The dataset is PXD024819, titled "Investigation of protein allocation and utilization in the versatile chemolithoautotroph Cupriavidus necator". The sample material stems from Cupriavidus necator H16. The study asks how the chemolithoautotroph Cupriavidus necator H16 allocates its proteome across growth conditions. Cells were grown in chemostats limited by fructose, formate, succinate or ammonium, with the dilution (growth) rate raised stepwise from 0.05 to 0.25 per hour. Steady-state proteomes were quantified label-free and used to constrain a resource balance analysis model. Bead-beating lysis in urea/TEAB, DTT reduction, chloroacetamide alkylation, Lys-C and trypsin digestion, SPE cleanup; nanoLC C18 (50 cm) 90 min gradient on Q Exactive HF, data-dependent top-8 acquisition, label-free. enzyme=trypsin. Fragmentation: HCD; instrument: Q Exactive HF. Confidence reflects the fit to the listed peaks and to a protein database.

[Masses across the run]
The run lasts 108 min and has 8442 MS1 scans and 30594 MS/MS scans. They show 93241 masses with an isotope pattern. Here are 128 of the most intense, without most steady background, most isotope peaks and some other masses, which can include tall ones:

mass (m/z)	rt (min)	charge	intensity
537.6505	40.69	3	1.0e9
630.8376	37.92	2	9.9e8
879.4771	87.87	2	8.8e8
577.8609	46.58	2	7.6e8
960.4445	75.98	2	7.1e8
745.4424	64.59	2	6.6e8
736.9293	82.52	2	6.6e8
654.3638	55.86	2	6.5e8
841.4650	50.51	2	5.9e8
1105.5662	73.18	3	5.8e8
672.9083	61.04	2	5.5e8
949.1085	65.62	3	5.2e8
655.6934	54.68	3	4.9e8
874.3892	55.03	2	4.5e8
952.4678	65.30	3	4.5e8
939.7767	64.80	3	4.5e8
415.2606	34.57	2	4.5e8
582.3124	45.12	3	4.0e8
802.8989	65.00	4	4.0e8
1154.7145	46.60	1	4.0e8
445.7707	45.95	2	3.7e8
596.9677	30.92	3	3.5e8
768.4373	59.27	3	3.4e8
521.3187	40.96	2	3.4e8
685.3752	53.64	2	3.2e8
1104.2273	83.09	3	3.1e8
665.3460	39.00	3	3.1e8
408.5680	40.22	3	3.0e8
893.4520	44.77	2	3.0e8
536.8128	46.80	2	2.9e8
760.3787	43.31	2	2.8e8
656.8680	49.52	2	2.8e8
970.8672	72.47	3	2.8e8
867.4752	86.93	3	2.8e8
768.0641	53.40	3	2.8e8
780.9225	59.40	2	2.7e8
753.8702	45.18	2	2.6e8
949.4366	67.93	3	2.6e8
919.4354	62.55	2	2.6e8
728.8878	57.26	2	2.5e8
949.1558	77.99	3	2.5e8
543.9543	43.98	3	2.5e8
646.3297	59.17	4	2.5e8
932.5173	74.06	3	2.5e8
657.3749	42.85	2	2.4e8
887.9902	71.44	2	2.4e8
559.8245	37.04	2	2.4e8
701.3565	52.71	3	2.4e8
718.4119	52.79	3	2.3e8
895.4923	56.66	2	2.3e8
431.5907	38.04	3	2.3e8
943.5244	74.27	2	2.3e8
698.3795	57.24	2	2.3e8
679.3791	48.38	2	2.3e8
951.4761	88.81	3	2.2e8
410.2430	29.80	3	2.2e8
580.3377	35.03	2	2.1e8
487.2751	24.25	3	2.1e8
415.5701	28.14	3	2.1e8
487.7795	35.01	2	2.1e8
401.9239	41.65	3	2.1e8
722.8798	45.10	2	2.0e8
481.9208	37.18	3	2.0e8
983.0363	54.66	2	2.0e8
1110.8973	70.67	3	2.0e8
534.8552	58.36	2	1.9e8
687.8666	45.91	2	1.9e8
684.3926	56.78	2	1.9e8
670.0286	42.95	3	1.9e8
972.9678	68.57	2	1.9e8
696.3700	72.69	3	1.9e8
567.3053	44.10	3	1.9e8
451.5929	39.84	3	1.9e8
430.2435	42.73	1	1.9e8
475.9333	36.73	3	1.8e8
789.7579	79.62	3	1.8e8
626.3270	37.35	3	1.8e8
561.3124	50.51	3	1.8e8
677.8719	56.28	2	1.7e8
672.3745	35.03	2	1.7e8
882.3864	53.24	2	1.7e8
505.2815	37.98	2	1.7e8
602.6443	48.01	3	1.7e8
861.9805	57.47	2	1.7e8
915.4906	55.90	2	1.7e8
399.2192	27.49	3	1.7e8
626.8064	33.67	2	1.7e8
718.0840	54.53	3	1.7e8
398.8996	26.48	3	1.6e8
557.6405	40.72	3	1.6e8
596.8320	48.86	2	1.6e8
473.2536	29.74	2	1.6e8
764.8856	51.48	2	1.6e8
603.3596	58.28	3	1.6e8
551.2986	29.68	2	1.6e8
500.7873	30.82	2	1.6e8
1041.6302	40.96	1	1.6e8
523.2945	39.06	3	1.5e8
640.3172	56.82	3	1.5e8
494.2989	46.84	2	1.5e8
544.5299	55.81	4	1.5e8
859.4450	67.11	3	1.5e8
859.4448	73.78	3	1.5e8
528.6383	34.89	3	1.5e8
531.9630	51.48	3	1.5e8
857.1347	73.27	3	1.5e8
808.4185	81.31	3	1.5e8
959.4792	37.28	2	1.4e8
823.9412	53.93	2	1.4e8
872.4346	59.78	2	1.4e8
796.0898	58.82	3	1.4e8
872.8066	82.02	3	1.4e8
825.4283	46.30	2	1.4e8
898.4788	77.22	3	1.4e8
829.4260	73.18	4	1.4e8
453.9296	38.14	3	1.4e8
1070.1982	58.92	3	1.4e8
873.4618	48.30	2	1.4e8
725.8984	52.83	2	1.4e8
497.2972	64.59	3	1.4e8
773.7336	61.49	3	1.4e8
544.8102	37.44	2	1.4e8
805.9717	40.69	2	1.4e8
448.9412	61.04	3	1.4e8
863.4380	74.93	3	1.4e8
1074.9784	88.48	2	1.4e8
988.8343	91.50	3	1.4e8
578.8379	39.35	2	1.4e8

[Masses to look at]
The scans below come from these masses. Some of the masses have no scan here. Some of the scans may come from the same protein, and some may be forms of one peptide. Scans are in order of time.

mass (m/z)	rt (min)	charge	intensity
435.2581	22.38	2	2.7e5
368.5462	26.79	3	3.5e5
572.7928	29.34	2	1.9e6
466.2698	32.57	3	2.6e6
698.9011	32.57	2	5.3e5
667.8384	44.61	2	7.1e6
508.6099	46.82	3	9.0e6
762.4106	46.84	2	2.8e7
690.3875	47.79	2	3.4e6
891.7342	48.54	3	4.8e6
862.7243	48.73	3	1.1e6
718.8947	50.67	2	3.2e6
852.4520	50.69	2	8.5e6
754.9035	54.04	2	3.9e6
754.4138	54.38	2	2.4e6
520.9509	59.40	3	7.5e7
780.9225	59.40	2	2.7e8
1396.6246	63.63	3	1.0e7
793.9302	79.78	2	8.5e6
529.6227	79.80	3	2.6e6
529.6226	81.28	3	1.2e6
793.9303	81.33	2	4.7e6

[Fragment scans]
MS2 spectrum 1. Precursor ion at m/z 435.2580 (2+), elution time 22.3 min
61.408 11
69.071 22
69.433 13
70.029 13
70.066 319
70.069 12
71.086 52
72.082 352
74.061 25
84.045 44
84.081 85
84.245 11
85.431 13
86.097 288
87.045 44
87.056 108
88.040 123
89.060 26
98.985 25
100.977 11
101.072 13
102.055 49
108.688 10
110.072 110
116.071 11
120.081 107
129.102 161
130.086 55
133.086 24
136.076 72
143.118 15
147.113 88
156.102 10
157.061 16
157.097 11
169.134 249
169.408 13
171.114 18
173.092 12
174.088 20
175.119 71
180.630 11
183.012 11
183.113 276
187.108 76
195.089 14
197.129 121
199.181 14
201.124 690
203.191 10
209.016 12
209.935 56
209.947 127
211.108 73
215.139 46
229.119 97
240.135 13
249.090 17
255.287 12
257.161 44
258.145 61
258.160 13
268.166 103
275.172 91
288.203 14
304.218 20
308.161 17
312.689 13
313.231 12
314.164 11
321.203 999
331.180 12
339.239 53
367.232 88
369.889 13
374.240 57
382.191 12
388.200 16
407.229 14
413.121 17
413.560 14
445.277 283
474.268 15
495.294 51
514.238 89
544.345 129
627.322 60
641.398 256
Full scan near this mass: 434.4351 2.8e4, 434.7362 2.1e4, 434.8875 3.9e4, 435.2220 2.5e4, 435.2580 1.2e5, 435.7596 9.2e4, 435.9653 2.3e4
Putative IDs: {"EVPVAVQK": 0.99}
Source protein: Small ribosomal subunit protein uS5 (rpsE, Q0K636)
Fragment ions: [(321.203, "y6(2+)"), (201.124, "a2"), (72.082, "imm(V)"), (70.066, "imm(P)"), (445.277, "y4"), (641.398, "y6"), (169.134, "internal VP-CO"), (129.102, "y1-H2O"), (544.345, "y5"), (197.129, "internal VP"), (268.166, "internal PVA"), (229.119, "b2"), (275.172, "y2"), (147.113, "y1"), (367.232, "internal VPVA"), (84.081, "imm(K-NH3)"), (211.108, "b2-H2O"), (258.145, "y2-NH3"), (374.240, "y3"), (130.086, "y1-NH3"), (495.294, "internal PVAVQ"), (102.055, "a1"), (257.161, "y2-H2O"), (84.045, "imm(E-H2O)"), (171.114, "internal VA"), (308.161, "b3-H2O"), (143.118, "internal VA-CO"), (407.229, "b4-H2O"), (312.689, "y6-NH3(2+)"), (101.072, "imm(Q)")]

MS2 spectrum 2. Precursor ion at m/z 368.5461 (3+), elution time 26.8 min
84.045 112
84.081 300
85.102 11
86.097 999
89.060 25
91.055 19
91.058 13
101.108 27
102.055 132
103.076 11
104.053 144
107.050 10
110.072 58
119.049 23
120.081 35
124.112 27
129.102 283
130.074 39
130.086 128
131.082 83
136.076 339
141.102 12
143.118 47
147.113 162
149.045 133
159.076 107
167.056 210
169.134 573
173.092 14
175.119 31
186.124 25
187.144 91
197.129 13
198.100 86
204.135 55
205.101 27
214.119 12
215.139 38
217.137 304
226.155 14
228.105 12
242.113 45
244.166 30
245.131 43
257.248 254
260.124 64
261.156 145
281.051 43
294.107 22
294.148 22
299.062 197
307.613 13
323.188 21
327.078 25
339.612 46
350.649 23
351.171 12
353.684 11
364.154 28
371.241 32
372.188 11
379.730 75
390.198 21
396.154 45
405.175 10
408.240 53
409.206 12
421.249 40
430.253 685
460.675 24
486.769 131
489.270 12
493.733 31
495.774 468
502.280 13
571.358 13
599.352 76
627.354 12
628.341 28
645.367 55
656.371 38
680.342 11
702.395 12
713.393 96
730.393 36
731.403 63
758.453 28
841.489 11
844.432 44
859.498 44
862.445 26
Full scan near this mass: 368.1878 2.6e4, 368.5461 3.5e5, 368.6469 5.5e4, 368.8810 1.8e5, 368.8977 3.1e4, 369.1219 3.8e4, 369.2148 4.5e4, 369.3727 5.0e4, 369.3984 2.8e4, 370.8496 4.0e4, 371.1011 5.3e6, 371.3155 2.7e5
Putative IDs: {"LMTIRVEGGK": 0.99}
Source protein: Arginine biosynthesis bifunctional protein ArgJ (argJ, Q0K6N4)
Fragment ions: [(86.097, "imm(L/I)"), (430.253, "y8(2+)"), (495.774, "y9(2+)"), (217.137, "a2"), (84.081, "imm(K-NH3)"), (129.102, "y1-H2O"), (147.113, "y1"), (261.156, "y3"), (104.053, "imm(M)"), (102.055, "imm(E)"), (486.769, "y9-H2O(2+)"), (130.086, "y1-NH3"), (84.045, "imm(E-H2O)"), (187.144, "internal TI-CO"), (131.082, "y3(2+)"), (379.730, "y7(2+)"), (204.135, "y2"), (645.367, "y6"), (859.498, "y8"), (245.131, "b2"), (421.249, "y8-H2O(2+)"), (215.139, "internal TI"), (371.241, "internal TIR"), (628.341, "y6-NH3"), (758.453, "y7"), (101.108, "imm(K)"), (186.124, "y2-H2O"), (390.198, "y4"), (323.188, "y6(2+)"), (197.129, "internal TI-H2O"), (502.280, "internal MTIR"), (489.270, "y5"), (627.354, "y6-H2O"), (372.188, "y4-H2O"), (841.489, "y8-H2O")]

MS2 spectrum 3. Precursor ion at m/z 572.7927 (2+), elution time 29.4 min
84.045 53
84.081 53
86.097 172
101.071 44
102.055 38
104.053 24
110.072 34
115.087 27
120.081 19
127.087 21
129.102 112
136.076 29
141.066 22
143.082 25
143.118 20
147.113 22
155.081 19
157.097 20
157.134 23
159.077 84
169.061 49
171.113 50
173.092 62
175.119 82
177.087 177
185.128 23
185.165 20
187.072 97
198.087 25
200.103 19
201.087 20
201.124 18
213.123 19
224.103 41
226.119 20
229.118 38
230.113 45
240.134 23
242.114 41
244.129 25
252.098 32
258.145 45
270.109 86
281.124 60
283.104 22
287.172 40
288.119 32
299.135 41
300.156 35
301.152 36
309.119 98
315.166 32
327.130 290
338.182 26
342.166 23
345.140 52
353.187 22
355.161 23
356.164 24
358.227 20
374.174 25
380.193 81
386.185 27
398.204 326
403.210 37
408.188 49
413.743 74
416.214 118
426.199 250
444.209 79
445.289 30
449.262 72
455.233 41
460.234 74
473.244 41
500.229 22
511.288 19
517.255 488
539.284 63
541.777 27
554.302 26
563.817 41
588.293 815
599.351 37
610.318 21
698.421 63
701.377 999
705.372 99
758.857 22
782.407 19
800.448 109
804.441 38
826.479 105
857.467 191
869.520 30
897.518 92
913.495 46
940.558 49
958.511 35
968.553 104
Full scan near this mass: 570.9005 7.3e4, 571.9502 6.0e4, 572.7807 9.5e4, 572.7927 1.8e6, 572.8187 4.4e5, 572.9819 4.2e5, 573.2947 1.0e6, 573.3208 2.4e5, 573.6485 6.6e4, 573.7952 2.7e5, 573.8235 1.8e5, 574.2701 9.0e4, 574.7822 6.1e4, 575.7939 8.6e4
Putative IDs: {"EGTGVIAGGPMR": 0.99}
Source protein: Small ribosomal subunit protein uS5 (rpsE, Q0K636)
Fragment ions: [(701.377, "y7"), (588.293, "y6"), (517.255, "y5"), (327.130, "b4-H2O"), (426.199, "b5-H2O"), (857.467, "y9"), (86.097, "imm(L/I)"), (416.214, "a5"), (129.102, "internal GV-CO"), (800.448, "y8"), (187.072, "b2"), (270.109, "b3-H2O"), (159.077, "a2"), (175.119, "y1"), (444.209, "b5"), (460.234, "y4"), (539.284, "b6-H2O"), (84.045, "imm(E-H2O)"), (345.140, "b4"), (169.061, "b2-H2O"), (258.145, "internal TGV"), (102.055, "a1"), (403.210, "y3"), (958.511, "y10"), (315.166, "internal GTGV"), (288.119, "b3"), (386.185, "y3-NH3"), (104.053, "imm(M)"), (240.134, "internal TGV-H2O"), (185.128, "internal IA"), (157.134, "internal IA-CO"), (500.229, "y5-NH3"), (127.087, "internal GP-CO"), (610.318, "b7-H2O"), (157.097, "internal GV"), (155.081, "internal GP")]
Looks chimeric with: KVEVAEGSLVMEAARK (3+), giving y1 147.113, y4 445.289, y6 705.372, y7 804.441, b9 913.495

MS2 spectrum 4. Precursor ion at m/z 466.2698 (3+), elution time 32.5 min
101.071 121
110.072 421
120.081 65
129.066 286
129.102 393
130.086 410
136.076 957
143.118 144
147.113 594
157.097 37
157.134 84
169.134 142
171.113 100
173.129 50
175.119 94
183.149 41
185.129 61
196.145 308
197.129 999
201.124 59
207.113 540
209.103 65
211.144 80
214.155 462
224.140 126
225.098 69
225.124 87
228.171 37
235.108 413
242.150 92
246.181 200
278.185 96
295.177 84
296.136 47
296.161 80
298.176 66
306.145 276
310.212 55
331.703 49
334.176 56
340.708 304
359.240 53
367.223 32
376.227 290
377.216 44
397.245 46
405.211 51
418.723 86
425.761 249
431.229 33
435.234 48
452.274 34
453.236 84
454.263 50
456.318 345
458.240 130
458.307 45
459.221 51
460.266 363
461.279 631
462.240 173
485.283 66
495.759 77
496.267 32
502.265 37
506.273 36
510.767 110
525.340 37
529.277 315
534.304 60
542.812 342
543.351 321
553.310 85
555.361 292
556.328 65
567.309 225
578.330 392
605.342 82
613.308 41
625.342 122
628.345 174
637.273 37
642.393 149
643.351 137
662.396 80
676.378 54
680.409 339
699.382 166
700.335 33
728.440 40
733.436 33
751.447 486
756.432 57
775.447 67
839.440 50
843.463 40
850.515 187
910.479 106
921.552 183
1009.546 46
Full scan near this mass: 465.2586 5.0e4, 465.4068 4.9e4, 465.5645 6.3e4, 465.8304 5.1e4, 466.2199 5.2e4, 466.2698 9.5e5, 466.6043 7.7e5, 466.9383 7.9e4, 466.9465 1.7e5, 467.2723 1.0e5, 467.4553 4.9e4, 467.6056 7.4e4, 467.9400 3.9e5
Putative IDs: {"QIAYAVAHSPLVK": 0.99}
Source protein: Arginine biosynthesis bifunctional protein ArgJ (argJ, Q0K6N4)
Fragment ions: [(136.076, "imm(Y)"), (461.279, "y9(2+)"), (147.113, "y1"), (207.113, "internal AY-CO"), (751.447, "y7"), (214.155, "a2"), (110.072, "imm(H)"), (235.108, "internal AY"), (130.086, "y1-NH3"), (129.102, "y1-H2O"), (578.330, "y11(2+)"), (460.266, "p-H2O(3+)"), (456.318, "y4"), (542.812, "y10(2+)"), (680.409, "y6"), (543.351, "y5"), (529.277, "b5-H2O"), (340.708, "y6(2+)"), (376.227, "y7(2+)"), (306.145, "internal AYA"), (425.761, "y8(2+)"), (567.309, "b11-H2O(2+)"), (246.181, "y2"), (850.515, "y8"), (921.552, "y9"), (628.345, "b6-H2O"), (462.240, "b9-H2O(2+)"), (699.382, "b7-H2O"), (143.118, "internal AV-CO"), (458.240, "b4-H2O"), (224.140, "b2-H2O"), (101.071, "a1"), (510.767, "b10-H2O(2+)"), (171.113, "internal AV"), (242.150, "b2"), (225.124, "b2-NH3"), (418.723, "b8-H2O(2+)"), (157.134, "internal IA-CO"), (295.177, "b3-H2O"), (211.144, "internal PL"), (296.161, "b3-NH3"), (662.396, "y6-H2O"), (225.098, "internal HS"), (298.176, "internal SPL"), (209.103, "internal AH"), (185.129, "internal IA"), (334.176, "internal YAV"), (310.212, "internal PLV"), (459.221, "b4-NH3"), (405.211, "internal AYAV"), (331.703, "y6-H2O(2+)"), (435.234, "internal HSPL"), (296.136, "internal AHS"), (397.245, "internal SPLV"), (183.149, "internal PL-CO"), (525.340, "y5-H2O"), (228.171, "y2-H2O"), (452.274, "y9-H2O(2+)"), (733.436, "y7-H2O"), (367.223, "y7-H2O(2+)")]

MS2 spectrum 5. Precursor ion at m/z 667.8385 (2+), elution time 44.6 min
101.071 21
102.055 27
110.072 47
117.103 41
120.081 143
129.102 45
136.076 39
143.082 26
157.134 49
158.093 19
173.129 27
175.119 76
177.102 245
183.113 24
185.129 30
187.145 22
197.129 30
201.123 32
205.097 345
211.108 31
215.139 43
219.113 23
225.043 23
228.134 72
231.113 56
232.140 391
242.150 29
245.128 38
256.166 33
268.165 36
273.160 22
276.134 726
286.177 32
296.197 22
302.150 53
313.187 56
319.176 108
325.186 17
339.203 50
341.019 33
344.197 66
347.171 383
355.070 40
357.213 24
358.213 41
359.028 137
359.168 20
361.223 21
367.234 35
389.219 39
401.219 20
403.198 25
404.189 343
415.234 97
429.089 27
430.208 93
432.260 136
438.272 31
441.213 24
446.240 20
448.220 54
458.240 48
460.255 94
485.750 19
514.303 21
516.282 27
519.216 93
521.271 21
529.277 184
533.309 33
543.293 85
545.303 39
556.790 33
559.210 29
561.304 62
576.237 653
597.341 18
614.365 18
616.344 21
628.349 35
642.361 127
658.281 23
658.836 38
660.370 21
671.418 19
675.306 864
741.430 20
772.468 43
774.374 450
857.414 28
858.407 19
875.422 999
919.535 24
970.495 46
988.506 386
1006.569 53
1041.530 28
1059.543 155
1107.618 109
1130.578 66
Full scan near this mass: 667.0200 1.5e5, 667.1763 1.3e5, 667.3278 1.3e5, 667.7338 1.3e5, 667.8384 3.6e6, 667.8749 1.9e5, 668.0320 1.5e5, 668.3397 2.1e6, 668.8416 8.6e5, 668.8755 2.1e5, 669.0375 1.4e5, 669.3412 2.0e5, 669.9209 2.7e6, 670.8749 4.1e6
Putative IDs: {"GFAALTVVGDGDGR": 0.99}
Source protein: Small ribosomal subunit protein uS5 (rpsE, Q0K636)
Fragment ions: [(875.422, "y9"), (675.306, "y7"), (276.134, "b3"), (576.237, "y6"), (774.374, "y8"), (232.140, "y2"), (988.506, "b11"), (347.171, "b4"), (205.097, "b2"), (404.189, "y4"), (177.102, "a2"), (1059.543, "y11"), (120.081, "imm(F)"), (432.260, "a5"), (642.361, "b7-H2O"), (319.176, "a4"), (460.255, "b5"), (519.216, "y5"), (543.293, "b6-H2O"), (175.119, "y1"), (1130.578, "y12"), (561.304, "b6"), (157.134, "internal AL-CO"), (970.495, "b11-H2O"), (215.139, "internal LT"), (658.836, "p-H2O(2+)"), (268.165, "internal ALT-H2O"), (533.309, "a6"), (556.790, "y12-H2O(2+)"), (256.166, "internal AAL"), (201.123, "internal TV"), (286.177, "internal ALT"), (197.129, "internal LT-H2O"), (185.129, "internal AL"), (559.210, "y6-NH3"), (857.414, "y9-H2O"), (1041.530, "y11-H2O"), (173.129, "internal TV-CO"), (143.082, "internal AA"), (183.113, "internal TV-H2O"), (357.213, "internal AALT"), (658.281, "y7-NH3"), (219.113, "internal FA"), (187.145, "internal LT-CO"), (660.370, "b7"), (521.271, "y11-H2O(2+)"), (741.430, "b8-H2O"), (158.093, "y1-NH3"), (485.750, "y10-H2O(2+)")]

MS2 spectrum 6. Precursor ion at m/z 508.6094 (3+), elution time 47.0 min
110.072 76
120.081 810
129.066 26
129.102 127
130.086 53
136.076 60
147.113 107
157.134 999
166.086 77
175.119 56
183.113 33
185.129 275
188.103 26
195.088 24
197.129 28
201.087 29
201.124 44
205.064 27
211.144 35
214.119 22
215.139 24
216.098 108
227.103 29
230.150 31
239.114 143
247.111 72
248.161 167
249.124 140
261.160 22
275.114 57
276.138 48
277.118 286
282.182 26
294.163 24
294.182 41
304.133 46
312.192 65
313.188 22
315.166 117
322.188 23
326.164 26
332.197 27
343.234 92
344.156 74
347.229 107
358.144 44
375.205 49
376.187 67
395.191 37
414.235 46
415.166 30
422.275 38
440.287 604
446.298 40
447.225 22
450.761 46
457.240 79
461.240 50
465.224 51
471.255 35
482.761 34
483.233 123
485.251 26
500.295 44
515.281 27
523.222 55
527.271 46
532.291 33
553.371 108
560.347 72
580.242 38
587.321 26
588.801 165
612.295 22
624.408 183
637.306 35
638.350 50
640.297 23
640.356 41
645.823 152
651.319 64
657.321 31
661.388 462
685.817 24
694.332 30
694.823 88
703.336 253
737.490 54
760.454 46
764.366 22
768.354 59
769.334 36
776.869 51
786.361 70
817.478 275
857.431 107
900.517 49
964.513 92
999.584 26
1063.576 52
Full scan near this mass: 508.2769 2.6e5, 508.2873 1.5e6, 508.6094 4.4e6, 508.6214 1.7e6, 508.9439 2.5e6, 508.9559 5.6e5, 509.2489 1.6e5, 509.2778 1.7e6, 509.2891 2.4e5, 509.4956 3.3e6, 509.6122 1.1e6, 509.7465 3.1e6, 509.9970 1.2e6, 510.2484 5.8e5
Putative IDs: {"AIFEVM(ox)GVTNVVTK": 0.99}
Source protein: Small ribosomal subunit protein uS5 (rpsE, Q0K636)
Fragment ions: [(157.134, "a2"), (120.081, "imm(F)"), (661.388, "y6"), (277.118, "internal FE"), (185.129, "b2"), (817.478, "y8"), (248.161, "y2"), (249.124, "internal FE-CO"), (129.102, "y1-H2O"), (315.166, "internal VTN"), (216.098, "internal TN"), (347.229, "y3"), (147.113, "y1"), (964.513, "y9"), (247.111, "internal VM(ox)"), (376.187, "internal FEV"), (523.222, "internal FEVM(ox)"), (130.086, "y1-NH3"), (1063.576, "y10"), (461.240, "b4"), (900.517, "y9-CH4SO"), (760.454, "y7"), (304.133, "internal VM(ox)G"), (450.761, "y9-CH4SO(2+)"), (414.235, "internal VTNV"), (201.124, "internal VT"), (500.295, "y10-CH4SO(2+)"), (446.298, "y4"), (482.761, "y9(2+)"), (532.291, "y10(2+)"), (183.113, "internal VT-H2O"), (230.150, "y2-H2O"), (205.064, "internal M(ox)G"), (332.197, "b3"), (999.584, "y10-CH4SO"), (188.103, "internal TN-CO"), (215.139, "y4-NH3(2+)"), (313.188, "internal NVV"), (261.160, "internal IF"), (764.366, "b7"), (214.119, "internal NV")]

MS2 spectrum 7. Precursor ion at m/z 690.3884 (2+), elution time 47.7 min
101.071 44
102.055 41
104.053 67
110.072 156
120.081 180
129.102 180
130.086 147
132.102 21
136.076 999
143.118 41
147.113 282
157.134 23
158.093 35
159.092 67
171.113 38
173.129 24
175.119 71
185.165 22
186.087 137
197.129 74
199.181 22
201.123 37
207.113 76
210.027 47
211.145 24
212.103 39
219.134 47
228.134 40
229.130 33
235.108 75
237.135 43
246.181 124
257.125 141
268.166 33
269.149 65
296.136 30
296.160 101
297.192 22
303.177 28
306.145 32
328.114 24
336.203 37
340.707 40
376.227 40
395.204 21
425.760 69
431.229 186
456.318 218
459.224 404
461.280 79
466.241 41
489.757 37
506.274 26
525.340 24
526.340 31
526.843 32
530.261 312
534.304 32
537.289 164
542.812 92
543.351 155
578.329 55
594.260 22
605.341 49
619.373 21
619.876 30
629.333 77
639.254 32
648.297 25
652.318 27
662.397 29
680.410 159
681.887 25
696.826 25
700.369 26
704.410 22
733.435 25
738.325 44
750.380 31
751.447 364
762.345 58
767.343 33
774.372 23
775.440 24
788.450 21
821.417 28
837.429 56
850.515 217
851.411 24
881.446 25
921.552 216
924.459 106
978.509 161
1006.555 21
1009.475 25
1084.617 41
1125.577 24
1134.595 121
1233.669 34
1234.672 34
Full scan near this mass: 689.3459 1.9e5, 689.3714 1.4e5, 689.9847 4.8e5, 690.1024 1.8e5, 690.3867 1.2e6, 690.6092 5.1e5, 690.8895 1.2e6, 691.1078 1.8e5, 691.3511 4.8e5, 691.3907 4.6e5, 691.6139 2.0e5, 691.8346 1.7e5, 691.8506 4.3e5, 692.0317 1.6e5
Against scan 4, this peptide measures about 17.03 Da lighter. The peaks in common include that scan's y7, y7(2+), y8, y8(2+), y9, y9(2+), y10(2+) and y11(2+).
Putative IDs: {"(pyro)-QIAYAVAHSPLVK": 0.99}
Source protein: Arginine biosynthesis bifunctional protein ArgJ (argJ, Q0K6N4)
Fragment ions: [(136.076, "imm(Y)"), (459.224, "b4"), (751.447, "y7"), (530.261, "b5"), (147.113, "y1"), (456.318, "y4"), (850.515, "y8"), (921.552, "y9"), (431.229, "a4"), (129.102, "y1-H2O"), (680.410, "y6"), (110.072, "imm(H)"), (543.351, "y5"), (130.086, "y1-NH3"), (246.181, "y2"), (1134.595, "b11"), (924.459, "b9"), (296.160, "b3"), (542.812, "y10(2+)"), (461.280, "y9(2+)"), (629.333, "b6"), (207.113, "b2-H2O"), (235.108, "internal AY"), (197.129, "a2"), (425.760, "y8(2+)"), (837.429, "b8"), (578.329, "y11(2+)"), (101.071, "imm(Q)"), (1084.617, "y10"), (143.118, "internal AV-CO"), (376.227, "y7(2+)"), (340.707, "y6(2+)"), (171.113, "internal AV"), (1234.672, "b12 M+1"), (1233.669, "b12"), (268.166, "a3"), (306.145, "internal AYA"), (296.136, "internal AHS"), (662.397, "y6-H2O"), (700.369, "b7"), (733.435, "y7-H2O"), (525.340, "y5-H2O"), (211.145, "internal PL"), (395.204, "internal VAHS")]

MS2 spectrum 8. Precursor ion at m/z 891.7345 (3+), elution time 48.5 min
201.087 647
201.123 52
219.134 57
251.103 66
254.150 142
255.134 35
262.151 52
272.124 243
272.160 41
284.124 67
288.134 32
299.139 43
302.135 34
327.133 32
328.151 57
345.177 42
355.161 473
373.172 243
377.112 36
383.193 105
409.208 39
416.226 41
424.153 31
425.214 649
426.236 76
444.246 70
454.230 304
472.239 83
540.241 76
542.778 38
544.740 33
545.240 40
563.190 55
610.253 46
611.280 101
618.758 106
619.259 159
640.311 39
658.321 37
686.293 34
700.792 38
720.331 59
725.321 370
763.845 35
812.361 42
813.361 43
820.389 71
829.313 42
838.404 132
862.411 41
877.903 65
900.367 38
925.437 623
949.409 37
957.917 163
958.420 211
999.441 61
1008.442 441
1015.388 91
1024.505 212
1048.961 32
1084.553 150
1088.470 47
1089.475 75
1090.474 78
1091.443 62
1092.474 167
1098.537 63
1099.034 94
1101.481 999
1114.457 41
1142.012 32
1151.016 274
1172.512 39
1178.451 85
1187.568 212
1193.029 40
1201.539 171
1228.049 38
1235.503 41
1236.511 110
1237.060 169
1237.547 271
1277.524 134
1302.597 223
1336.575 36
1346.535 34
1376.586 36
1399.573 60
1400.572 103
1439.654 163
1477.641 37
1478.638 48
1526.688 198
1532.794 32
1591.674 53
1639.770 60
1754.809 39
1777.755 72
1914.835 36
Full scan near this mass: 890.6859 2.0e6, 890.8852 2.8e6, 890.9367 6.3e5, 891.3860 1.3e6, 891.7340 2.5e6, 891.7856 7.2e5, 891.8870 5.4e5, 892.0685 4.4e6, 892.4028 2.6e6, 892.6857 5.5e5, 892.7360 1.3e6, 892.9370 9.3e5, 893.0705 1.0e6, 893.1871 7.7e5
Putative IDs: {"AEATVWTC(cam)DLSHDYVSINADYRS": 0.99}
Source protein: Arginine biosynthesis bifunctional protein ArgJ (argJ, Q0K6N4)
Fragment ions: [(1101.481, "y18(2+)"), (425.214, "y3"), (201.087, "b2"), (925.437, "y8"), (355.161, "b4-H2O"), (1008.442, "y17(2+)"), (725.321, "y6"), (454.230, "b5-H2O"), (1151.016, "y19(2+)"), (272.124, "b3"), (373.172, "b4"), (1302.597, "y11"), (1024.505, "y9"), (1187.568, "y10"), (958.420, "y16(2+) M+1"), (1526.688, "y13"), (1201.539, "y20(2+)"), (1237.060, "y21(2+)"), (1092.474, "y18-H2O(2+)"), (957.917, "y16(2+)"), (1439.654, "y12"), (254.150, "internal ATV-H2O"), (838.404, "y7"), (611.280, "y5"), (472.239, "b5"), (540.241, "y4"), (820.389, "y14(2+)"), (444.246, "a5"), (284.124, "internal EAT-H2O"), (877.903, "y15(2+)"), (999.441, "y17-H2O(2+)"), (1639.770, "y14"), (720.331, "y12(2+)"), (563.190, "internal WTC(cam)D"), (201.123, "internal TV"), (262.151, "y2"), (345.177, "a4"), (272.160, "internal ATV"), (1193.029, "y20-NH3(2+)"), (640.311, "b6-H2O"), (1754.809, "y15"), (1228.049, "y21-H2O(2+)"), (949.409, "y16-NH3(2+)"), (658.321, "b6"), (377.112, "internal TC(cam)D"), (1914.835, "y16"), (763.845, "y13(2+)"), (302.135, "internal EAT"), (1142.012, "y19-H2O(2+)"), (288.134, "internal WT")]

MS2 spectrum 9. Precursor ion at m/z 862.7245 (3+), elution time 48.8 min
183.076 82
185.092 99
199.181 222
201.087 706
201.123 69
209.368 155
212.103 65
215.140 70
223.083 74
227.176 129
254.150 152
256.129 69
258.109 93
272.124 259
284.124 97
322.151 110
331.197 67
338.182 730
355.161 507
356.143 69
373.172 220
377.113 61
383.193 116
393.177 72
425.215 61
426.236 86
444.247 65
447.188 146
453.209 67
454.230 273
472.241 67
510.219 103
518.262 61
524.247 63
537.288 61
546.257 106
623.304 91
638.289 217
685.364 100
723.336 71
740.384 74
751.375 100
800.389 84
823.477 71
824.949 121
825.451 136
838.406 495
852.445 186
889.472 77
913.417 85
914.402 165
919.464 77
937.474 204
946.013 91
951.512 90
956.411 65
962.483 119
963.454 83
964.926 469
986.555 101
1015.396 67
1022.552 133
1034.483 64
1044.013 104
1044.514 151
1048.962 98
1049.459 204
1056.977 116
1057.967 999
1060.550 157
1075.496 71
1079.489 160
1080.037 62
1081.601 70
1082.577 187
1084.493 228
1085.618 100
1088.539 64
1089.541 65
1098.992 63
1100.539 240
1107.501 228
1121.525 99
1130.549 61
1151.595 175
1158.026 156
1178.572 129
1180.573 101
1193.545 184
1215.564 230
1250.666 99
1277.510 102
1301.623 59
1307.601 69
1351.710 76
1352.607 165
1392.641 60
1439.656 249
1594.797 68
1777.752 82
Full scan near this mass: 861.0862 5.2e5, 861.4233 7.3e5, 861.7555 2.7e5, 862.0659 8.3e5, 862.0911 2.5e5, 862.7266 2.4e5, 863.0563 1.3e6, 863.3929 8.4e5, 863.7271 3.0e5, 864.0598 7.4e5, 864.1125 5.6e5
Relative to scan 8, this peptide measures about 87.03 Da lighter. Shared peaks include scan 8's b2, b3, b4 and b5. Shifted by that mass: that scan's y3 to 338.182 (y2 here), y4 to 453.209 (y3 here), y5 to 524.247 (y4 here), y6 to 638.289 (y5 here), y7 to 751.375 (y6 here).
Putative IDs: {"AEATVWTC(cam)DLSHDYVSINADYR": 0.99}
Source protein: Arginine biosynthesis bifunctional protein ArgJ (argJ, Q0K6N4)
Fragment ions: [(1057.967, "y17(2+)"), (338.182, "y2"), (201.087, "b2"), (355.161, "b4-H2O"), (838.406, "y7"), (964.926, "y16(2+)"), (454.230, "b5-H2O"), (272.124, "b3"), (1439.656, "y12"), (1100.539, "y9"), (1215.564, "y10"), (1107.501, "y18(2+)"), (373.172, "b4"), (638.289, "y5"), (937.474, "y8"), (1049.459, "y17-NH3(2+)"), (1193.545, "y20(2+)"), (914.402, "y15(2+)"), (1158.026, "y19(2+)"), (751.375, "y6"), (1048.962, "y17-H2O(2+)"), (183.076, "b2-H2O"), (919.464, "y8-H2O"), (201.123, "internal TV"), (453.209, "y3"), (472.241, "b5"), (444.247, "a5"), (956.411, "y16-NH3(2+)"), (1098.992, "y18-NH3(2+)"), (524.247, "y4"), (377.113, "internal TC(cam)D")]
Looks chimeric with: ILTTAYSELDQTVEAVNQGQIHR (3+), giving b2 227.176, y7 852.445, y8 951.512, y9 1022.552, y10 1151.595, y11 1250.666, y12 1351.710, y14 1594.797

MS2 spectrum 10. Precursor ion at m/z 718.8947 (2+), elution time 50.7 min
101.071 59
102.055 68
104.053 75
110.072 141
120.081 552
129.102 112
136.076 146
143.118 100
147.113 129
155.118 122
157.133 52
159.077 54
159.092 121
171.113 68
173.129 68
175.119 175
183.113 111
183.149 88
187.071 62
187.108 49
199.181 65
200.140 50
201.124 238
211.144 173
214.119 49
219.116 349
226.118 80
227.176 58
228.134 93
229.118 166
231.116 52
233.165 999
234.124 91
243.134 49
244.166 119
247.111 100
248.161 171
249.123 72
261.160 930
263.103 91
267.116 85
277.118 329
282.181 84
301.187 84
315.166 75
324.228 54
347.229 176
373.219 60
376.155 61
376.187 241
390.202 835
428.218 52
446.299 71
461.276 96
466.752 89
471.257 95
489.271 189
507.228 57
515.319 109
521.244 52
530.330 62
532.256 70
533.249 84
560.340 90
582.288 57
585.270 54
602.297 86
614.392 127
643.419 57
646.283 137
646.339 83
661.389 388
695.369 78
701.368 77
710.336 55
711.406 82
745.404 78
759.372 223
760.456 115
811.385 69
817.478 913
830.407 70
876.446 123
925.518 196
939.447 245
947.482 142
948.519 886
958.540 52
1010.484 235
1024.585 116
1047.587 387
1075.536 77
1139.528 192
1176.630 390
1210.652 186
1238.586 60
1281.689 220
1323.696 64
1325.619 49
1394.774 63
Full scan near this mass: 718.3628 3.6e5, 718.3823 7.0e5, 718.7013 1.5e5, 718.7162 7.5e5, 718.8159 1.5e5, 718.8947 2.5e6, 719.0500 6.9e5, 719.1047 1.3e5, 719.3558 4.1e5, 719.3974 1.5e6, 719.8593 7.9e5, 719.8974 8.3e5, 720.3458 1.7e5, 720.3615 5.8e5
Compared with scan 6, the neutral mass is about 87.03 Da lighter. The peaks in common include that scan's y1, y2, y3, y4, y6, y7 and y8.
Putative IDs: {"IFEVMGVTNVVTK": 0.99}
Source protein: Small ribosomal subunit protein uS5 (rpsE, Q0K636)
Fragment ions: [(233.165, "a2"), (261.160, "b2"), (817.478, "y8"), (948.519, "y9"), (390.202, "b3"), (120.081, "imm(F)"), (1176.630, "y11"), (661.389, "y6"), (1047.587, "y10"), (277.118, "internal FE"), (376.187, "internal FEV"), (201.124, "internal VT"), (489.271, "b4"), (347.229, "y3"), (248.161, "y2"), (229.118, "internal EV"), (147.113, "y1"), (760.456, "y7"), (129.102, "y1-H2O"), (183.113, "internal VT-H2O"), (461.276, "a4"), (471.257, "b4-H2O"), (560.340, "y5"), (602.297, "b5-H2O"), (104.053, "imm(M)"), (315.166, "internal VTN"), (249.123, "internal FE-CO"), (446.299, "y4"), (102.055, "imm(E)"), (173.129, "internal VT-CO"), (1323.696, "y12"), (507.228, "internal FEVM"), (231.116, "internal VM"), (214.119, "internal NV")]

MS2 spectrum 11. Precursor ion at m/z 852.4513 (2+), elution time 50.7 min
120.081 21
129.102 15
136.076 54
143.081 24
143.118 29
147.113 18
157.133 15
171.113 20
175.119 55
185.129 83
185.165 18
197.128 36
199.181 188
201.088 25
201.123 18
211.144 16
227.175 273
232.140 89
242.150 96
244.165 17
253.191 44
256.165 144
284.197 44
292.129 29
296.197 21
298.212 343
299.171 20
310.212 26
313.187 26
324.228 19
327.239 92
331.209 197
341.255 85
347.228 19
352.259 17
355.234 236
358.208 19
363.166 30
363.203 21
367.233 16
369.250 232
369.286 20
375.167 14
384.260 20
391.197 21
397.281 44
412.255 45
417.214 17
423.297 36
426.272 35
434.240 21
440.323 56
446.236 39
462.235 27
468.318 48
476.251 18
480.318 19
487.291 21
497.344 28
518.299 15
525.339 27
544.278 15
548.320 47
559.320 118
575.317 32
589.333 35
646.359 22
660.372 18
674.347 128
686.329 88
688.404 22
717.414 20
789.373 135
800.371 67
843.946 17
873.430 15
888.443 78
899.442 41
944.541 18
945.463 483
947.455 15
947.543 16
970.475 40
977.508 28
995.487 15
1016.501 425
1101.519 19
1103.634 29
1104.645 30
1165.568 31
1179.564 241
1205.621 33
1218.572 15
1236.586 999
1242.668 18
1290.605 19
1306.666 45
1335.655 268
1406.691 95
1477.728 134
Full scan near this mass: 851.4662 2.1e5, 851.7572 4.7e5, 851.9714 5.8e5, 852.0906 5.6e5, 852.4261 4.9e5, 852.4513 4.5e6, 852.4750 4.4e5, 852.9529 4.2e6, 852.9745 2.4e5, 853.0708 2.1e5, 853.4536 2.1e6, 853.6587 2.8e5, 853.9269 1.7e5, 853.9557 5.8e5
Putative IDs: {"ILAAVGYAGVDDLDVGR": 0.99}
Source protein: Arginine biosynthesis bifunctional protein ArgJ (argJ, Q0K6N4)
Fragment ions: [(1236.586, "y12"), (945.463, "y9"), (1016.501, "y10"), (298.212, "b3"), (227.175, "b2"), (1335.655, "y13"), (1179.564, "y11"), (355.234, "internal LAAV"), (369.250, "b4"), (331.209, "y3"), (199.181, "a2"), (256.165, "internal LAA"), (789.373, "y7"), (1477.728, "y15"), (674.347, "y6"), (559.320, "y5"), (242.150, "internal AAV"), (1406.691, "y14"), (232.140, "y2"), (341.255, "a4"), (185.129, "internal LA"), (888.443, "y8"), (440.323, "a5"), (175.119, "y1"), (136.076, "imm(Y)"), (468.318, "b5"), (446.236, "y4"), (292.129, "internal GYA"), (143.118, "internal AV-CO"), (497.344, "a6"), (525.339, "b6"), (143.081, "internal AA"), (688.404, "b7"), (391.197, "internal AVGY"), (171.113, "internal AV"), (299.171, "internal AAVG"), (843.946, "p-NH3(2+)"), (1218.572, "y12-H2O"), (157.133, "internal LA-CO")]

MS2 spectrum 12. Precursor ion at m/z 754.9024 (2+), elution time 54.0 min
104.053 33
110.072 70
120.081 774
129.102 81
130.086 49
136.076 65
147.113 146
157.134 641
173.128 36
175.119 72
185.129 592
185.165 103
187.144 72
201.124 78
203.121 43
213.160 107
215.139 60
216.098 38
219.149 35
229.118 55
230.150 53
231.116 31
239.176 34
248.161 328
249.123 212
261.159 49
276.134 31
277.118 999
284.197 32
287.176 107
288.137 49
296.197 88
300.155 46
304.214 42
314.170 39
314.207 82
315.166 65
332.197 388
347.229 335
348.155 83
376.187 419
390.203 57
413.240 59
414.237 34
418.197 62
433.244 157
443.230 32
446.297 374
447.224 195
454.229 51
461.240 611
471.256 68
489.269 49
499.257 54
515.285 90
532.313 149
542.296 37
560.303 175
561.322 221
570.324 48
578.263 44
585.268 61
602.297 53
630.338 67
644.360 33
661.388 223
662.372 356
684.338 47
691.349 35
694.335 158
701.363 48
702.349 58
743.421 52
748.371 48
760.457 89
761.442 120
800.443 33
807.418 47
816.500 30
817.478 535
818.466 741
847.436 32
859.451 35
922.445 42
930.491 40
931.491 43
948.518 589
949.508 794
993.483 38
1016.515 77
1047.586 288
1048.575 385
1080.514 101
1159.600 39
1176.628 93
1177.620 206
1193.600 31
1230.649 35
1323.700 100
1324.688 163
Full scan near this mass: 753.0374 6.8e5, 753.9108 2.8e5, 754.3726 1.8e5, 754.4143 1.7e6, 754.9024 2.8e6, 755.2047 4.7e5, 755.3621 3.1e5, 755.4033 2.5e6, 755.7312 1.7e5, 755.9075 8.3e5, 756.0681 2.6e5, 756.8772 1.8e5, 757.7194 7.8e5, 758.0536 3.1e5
Relative to scan 6, the neutral mass is about 15.02 Da lighter. Shared peaks include scan 6's b2, b3, b4, y1, y2, y3 and y4. Shifted by that mass: that scan's y9 to 949.508, y10 to 1048.575.
Putative IDs: {"AIFEVMGVTN(deam)VVTK": 0.99}
Source protein: Small ribosomal subunit protein uS5 (rpsE, Q0K636)
Fragment ions: [(277.118, "internal FE"), (949.508, "y9"), (120.081, "imm(F)"), (818.466, "y8"), (157.134, "a2"), (461.240, "b4"), (185.129, "b2"), (376.187, "internal FEV"), (332.197, "b3"), (1048.575, "y10"), (446.297, "y4"), (662.372, "y6"), (347.229, "y3"), (248.161, "y2"), (561.322, "y5"), (249.123, "internal FE-CO"), (1177.620, "y11"), (560.303, "b5"), (1324.688, "y12"), (433.244, "a4"), (532.313, "a5"), (147.113, "y1"), (761.442, "y7"), (129.102, "y1-H2O"), (201.124, "internal VT"), (390.203, "internal IFE"), (229.118, "internal EV"), (230.150, "y2-H2O"), (288.137, "internal VMG"), (261.159, "internal IF"), (489.269, "internal IFEV"), (130.086, "y1-NH3"), (748.371, "b7"), (203.121, "internal VM-CO"), (931.491, "y9-H2O"), (1159.600, "y11-H2O"), (314.170, "internal N(deam)VV"), (542.296, "b5-H2O"), (173.128, "internal VT-CO"), (691.349, "b6"), (104.053, "imm(M)"), (644.360, "y6-H2O"), (443.230, "b4-H2O"), (847.436, "b8"), (231.116, "internal VM")]

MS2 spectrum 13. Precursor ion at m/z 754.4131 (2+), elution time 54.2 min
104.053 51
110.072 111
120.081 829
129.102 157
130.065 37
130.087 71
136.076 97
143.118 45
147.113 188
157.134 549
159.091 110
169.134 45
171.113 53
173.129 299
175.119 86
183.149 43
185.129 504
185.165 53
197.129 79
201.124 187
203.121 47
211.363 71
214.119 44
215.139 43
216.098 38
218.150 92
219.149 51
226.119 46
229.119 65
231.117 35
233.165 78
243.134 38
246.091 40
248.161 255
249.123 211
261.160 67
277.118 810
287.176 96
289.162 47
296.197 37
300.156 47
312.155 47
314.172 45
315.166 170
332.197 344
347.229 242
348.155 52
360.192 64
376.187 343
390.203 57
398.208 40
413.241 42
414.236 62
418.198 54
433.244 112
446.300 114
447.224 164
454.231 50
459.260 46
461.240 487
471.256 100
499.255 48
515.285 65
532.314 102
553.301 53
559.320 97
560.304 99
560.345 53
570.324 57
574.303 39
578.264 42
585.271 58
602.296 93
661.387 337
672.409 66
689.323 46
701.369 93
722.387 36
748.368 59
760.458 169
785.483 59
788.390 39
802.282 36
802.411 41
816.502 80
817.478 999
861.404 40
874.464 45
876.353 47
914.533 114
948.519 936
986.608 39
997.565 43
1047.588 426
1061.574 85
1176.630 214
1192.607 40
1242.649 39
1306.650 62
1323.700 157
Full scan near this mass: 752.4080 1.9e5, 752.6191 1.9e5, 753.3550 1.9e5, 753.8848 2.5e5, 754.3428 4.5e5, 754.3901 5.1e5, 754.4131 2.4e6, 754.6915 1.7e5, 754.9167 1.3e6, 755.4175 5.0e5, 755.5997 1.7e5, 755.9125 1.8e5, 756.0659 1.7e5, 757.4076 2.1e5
Against scan 12, the neutral mass is about 0.98 Da lighter. Shared peaks include scan 12's b3, b4, b5, b7, y1, y2, y3 and y4. Shifted by that mass: that scan's y5 to 560.345, y6 to 661.387, y7 to 760.458, y8 to 817.478, y9 to 948.519.
Putative IDs: {"AIFEVMGVTNVVTK": 0.99}
Source protein: Small ribosomal subunit protein uS5 (rpsE, Q0K636)
Fragment ions: [(817.478, "y8"), (948.519, "y9"), (120.081, "imm(F)"), (277.118, "internal FE"), (157.134, "a2"), (185.129, "b2"), (461.240, "b4"), (1047.588, "y10"), (332.197, "b3"), (376.187, "internal FEV"), (661.387, "y6"), (173.129, "internal VT-CO"), (248.161, "y2"), (347.229, "y3"), (1176.630, "y11"), (249.123, "internal FE-CO"), (147.113, "y1"), (201.124, "internal VT"), (315.166, "internal VTN"), (760.458, "y7"), (129.102, "y1-H2O"), (1323.700, "y12"), (446.300, "y4"), (433.244, "a4"), (532.314, "a5"), (560.304, "b5"), (233.165, "internal IF-CO"), (130.087, "y1-NH3"), (261.160, "internal IF"), (229.119, "internal EV"), (414.236, "internal VTNV"), (748.368, "b7"), (390.203, "internal IFE"), (560.345, "y5"), (104.053, "imm(M)"), (203.121, "internal VM-CO"), (214.119, "internal NV"), (1242.649, "b12-H2O"), (216.098, "internal TN"), (231.117, "internal VM")]

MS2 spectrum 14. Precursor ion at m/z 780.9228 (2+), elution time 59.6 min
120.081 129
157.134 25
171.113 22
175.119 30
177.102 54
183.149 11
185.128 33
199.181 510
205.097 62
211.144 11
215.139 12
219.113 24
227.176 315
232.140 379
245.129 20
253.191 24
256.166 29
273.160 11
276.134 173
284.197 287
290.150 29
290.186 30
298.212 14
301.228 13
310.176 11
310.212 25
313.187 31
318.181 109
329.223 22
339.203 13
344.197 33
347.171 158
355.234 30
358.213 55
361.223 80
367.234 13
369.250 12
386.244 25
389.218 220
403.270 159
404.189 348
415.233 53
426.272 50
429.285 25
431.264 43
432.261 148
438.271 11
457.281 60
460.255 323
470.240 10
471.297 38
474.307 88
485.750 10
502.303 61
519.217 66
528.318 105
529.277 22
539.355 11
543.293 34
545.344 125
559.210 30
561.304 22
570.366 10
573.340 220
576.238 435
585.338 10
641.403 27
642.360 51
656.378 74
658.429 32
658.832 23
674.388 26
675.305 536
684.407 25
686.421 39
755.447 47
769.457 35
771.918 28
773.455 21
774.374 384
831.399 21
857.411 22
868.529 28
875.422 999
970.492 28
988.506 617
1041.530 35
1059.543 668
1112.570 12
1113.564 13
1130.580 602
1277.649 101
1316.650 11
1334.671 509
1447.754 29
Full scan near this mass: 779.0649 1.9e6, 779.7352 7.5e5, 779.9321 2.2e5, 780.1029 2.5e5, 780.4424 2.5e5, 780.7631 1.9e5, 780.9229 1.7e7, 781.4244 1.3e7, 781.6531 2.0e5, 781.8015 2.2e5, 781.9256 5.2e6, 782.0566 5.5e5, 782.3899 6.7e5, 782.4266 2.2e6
Compared with scan 5, this peptide measures about 226.17 Da heavier. Shared peaks include scan 5's y4, y5, y6, y7, y8, y9, y11 and y12. Moved by the same mass: that scan's b2 to 431.264 (b4 here), b3 to 502.303 (b5 here), b4 to 573.340 (b6 here), b5 to 686.421 (b7 here).
Putative IDs: {"ILGFAALTVVGDGDGR": 0.99}
Source protein: Small ribosomal subunit protein uS5 (rpsE, Q0K636)
Fragment ions: [(875.422, "y9"), (1059.543, "y11"), (988.506, "y10"), (1130.580, "y12"), (675.305, "y7"), (199.181, "a2"), (1334.671, "y14"), (576.238, "y6"), (774.374, "y8"), (232.140, "y2"), (404.189, "y4"), (227.176, "b2"), (284.197, "b3"), (389.218, "internal LGFA"), (573.340, "b6"), (276.134, "internal GFA"), (403.270, "a4"), (347.171, "y3"), (120.081, "imm(F)"), (545.344, "a6"), (318.181, "internal LGF"), (1277.649, "y13"), (474.307, "a5"), (519.217, "y5"), (205.097, "internal GF"), (502.303, "b5"), (177.102, "internal GF-CO"), (431.264, "b4"), (686.421, "b7"), (769.457, "b8-H2O"), (1041.530, "y11-H2O"), (185.128, "internal AL"), (658.429, "a7"), (175.119, "y1"), (559.210, "y6-NH3"), (290.150, "internal FAA"), (1447.754, "y15"), (256.166, "internal AAL"), (771.918, "p-H2O(2+)"), (970.492, "y10-H2O"), (868.529, "b9-H2O"), (157.134, "internal AL-CO"), (219.113, "internal FA"), (658.832, "y14-H2O(2+)"), (857.411, "y9-H2O"), (171.113, "internal LG"), (1113.564, "y12-H2O M+1"), (1112.570, "y12-H2O"), (215.139, "internal LT"), (1316.650, "y14-H2O"), (485.750, "y10-H2O(2+)")]

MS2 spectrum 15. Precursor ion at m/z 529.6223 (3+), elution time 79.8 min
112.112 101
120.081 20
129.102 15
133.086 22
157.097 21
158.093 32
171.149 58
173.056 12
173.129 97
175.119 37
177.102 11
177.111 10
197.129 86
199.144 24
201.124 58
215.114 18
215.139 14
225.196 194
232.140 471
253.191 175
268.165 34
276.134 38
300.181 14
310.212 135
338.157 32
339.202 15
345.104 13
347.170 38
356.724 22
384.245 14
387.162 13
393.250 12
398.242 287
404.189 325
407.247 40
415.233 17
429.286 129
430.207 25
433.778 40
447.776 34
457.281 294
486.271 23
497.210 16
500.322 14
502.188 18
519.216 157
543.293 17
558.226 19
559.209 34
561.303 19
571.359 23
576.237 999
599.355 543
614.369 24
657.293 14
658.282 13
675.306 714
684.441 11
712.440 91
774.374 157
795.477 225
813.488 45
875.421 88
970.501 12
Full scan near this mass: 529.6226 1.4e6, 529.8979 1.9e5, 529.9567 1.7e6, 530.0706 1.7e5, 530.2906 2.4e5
Against scan 14, the neutral mass is about 26.01 Da heavier. The peaks in common include that scan's y2, y3, y4, y5, y6, y7, y8 and y9. Shifted by that mass: that scan's b2 to 253.191, b3 to 310.212, b4 to 457.281, b6 to 599.355, b7 to 712.440.
Putative IDs: {"(+26)-ILGFAALTVVGDGDGR": 0.90}
Source protein: Small ribosomal subunit protein uS5 (rpsE, Q0K636)
Fragment ions: [(576.237, "y6"), (675.306, "y7"), (599.355, "b6"), (232.140, "y2"), (404.189, "y4"), (457.281, "b4"), (795.477, "b8-H2O"), (225.196, "a2"), (253.191, "b2"), (519.216, "y5"), (774.374, "y8"), (310.212, "b3"), (429.286, "a4"), (112.112, "a1"), (173.129, "internal TV-CO"), (712.440, "b7"), (875.421, "y9"), (197.129, "internal LT-H2O"), (201.124, "internal TV"), (171.149, "internal VV-CO"), (813.488, "b8"), (276.134, "internal GFA"), (347.170, "y3"), (175.119, "y1"), (559.209, "y6-NH3"), (338.157, "y7(2+)"), (158.093, "y1-NH3"), (199.144, "internal VV"), (571.359, "a6"), (157.097, "internal VG"), (120.081, "imm(F)"), (558.226, "y6-H2O"), (215.114, "y2-NH3"), (502.188, "y5-NH3"), (129.102, "internal VG-CO"), (657.293, "y7-H2O"), (215.139, "internal LT"), (345.104, "internal GDGD"), (658.282, "y7-NH3"), (387.162, "y4-NH3"), (173.056, "internal GD"), (970.501, "y10-H2O"), (684.441, "a7")]

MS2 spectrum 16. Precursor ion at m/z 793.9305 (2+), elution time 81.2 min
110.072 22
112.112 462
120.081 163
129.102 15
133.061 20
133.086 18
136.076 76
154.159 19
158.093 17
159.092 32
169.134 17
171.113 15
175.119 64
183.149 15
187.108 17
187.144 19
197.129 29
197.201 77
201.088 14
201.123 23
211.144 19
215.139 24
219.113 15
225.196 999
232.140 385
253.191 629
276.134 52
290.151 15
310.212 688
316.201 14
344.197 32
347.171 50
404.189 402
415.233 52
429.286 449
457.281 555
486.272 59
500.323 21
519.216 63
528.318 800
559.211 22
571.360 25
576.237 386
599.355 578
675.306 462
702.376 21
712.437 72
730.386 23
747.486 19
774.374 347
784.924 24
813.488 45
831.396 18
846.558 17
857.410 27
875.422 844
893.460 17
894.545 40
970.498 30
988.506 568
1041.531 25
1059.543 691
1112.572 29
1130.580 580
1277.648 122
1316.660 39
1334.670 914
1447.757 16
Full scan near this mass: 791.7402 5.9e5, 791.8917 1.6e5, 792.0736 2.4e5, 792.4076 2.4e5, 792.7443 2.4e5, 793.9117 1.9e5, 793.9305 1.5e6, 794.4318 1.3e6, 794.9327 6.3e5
Same neutral mass as scan 15, in a different charge state. The peaks in common include that scan's y2, y3, y4, y5, y6, y7, y8 and y9.
Putative IDs: {"(+26)-ILGFAALTVVGDGDGR": 0.90}
Source protein: Small ribosomal subunit protein uS5 (rpsE, Q0K636)
Fragment ions: [(225.196, "a2"), (1334.670, "y14"), (875.422, "y9"), (528.318, "b5"), (1059.543, "y11"), (310.212, "b3"), (253.191, "b2"), (1130.580, "y12"), (599.355, "b6"), (988.506, "y10"), (457.281, "b4"), (675.306, "y7"), (112.112, "a1"), (429.286, "a4"), (404.189, "y4"), (576.237, "y6"), (232.140, "y2"), (774.374, "y8"), (120.081, "imm(F)"), (1277.648, "y13"), (712.437, "b7"), (175.119, "y1"), (519.216, "y5"), (276.134, "internal GFA"), (347.171, "y3"), (813.488, "b8"), (894.545, "b9-H2O"), (1316.660, "y14-H2O"), (970.498, "y10-H2O"), (1112.572, "y12-H2O"), (197.129, "internal LT-H2O"), (857.410, "y9-H2O"), (1041.531, "y11-H2O"), (571.360, "a6"), (215.139, "internal LT"), (784.924, "p-H2O(2+)"), (201.123, "internal TV"), (559.211, "y6-NH3"), (500.323, "a5"), (187.144, "internal LT-CO"), (158.093, "y1-NH3"), (1447.757, "y15"), (290.151, "internal FAA"), (171.113, "internal LG"), (219.113, "internal FA")]

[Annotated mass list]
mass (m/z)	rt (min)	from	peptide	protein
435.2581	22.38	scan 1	EVPVAVQK	rpsE
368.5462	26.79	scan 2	LMTIRVEGGK	argJ
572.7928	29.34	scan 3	EGTGVIAGGPMR	rpsE
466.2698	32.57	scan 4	QIAYAVAHSPLVK	argJ
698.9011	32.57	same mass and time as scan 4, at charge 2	QIAYAVAHSPLVK	argJ
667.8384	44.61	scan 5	GFAALTVVGDGDGR	rpsE
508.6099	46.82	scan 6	AIFEVM(ox)GVTNVVTK	rpsE
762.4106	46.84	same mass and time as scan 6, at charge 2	AIFEVM(ox)GVTNVVTK	rpsE
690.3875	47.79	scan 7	(pyro)-QIAYAVAHSPLVK	argJ
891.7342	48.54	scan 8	AEATVWTC(cam)DLSHDYVSINADYRS	argJ
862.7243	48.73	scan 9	AEATVWTC(cam)DLSHDYVSINADYR	argJ
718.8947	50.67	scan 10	IFEVMGVTNVVTK	rpsE
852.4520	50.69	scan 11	ILAAVGYAGVDDLDVGR	argJ
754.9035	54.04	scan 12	AIFEVMGVTN(deam)VVTK	rpsE
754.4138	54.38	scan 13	AIFEVMGVTNVVTK	rpsE
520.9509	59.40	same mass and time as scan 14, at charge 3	ILGFAALTVVGDGDGR	rpsE
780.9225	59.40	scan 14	ILGFAALTVVGDGDGR	rpsE
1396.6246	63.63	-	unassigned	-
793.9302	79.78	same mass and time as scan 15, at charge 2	(+26)-ILGFAALTVVGDGDGR	rpsE
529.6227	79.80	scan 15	(+26)-ILGFAALTVVGDGDGR	rpsE
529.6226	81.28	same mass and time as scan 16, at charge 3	(+26)-ILGFAALTVVGDGDGR	rpsE
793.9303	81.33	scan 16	(+26)-ILGFAALTVVGDGDGR	rpsE

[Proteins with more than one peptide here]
- Scans 1, 3, 5, 6, 10, 12, 13, 14, 15 and 16: 6 peptides of Small ribosomal subunit protein uS5 (rpsE, Q0K636). These scans cover residues 36-51, 61-68 and 107-132 of its 172 residues.
- Scans 2, 4, 7, 8, 9 and 11: 5 peptides of Arginine biosynthesis bifunctional protein ArgJ (argJ, Q0K6N4). These scans cover residues 284-293, 300-312, 325-341 and 386-408 of its 408 residues.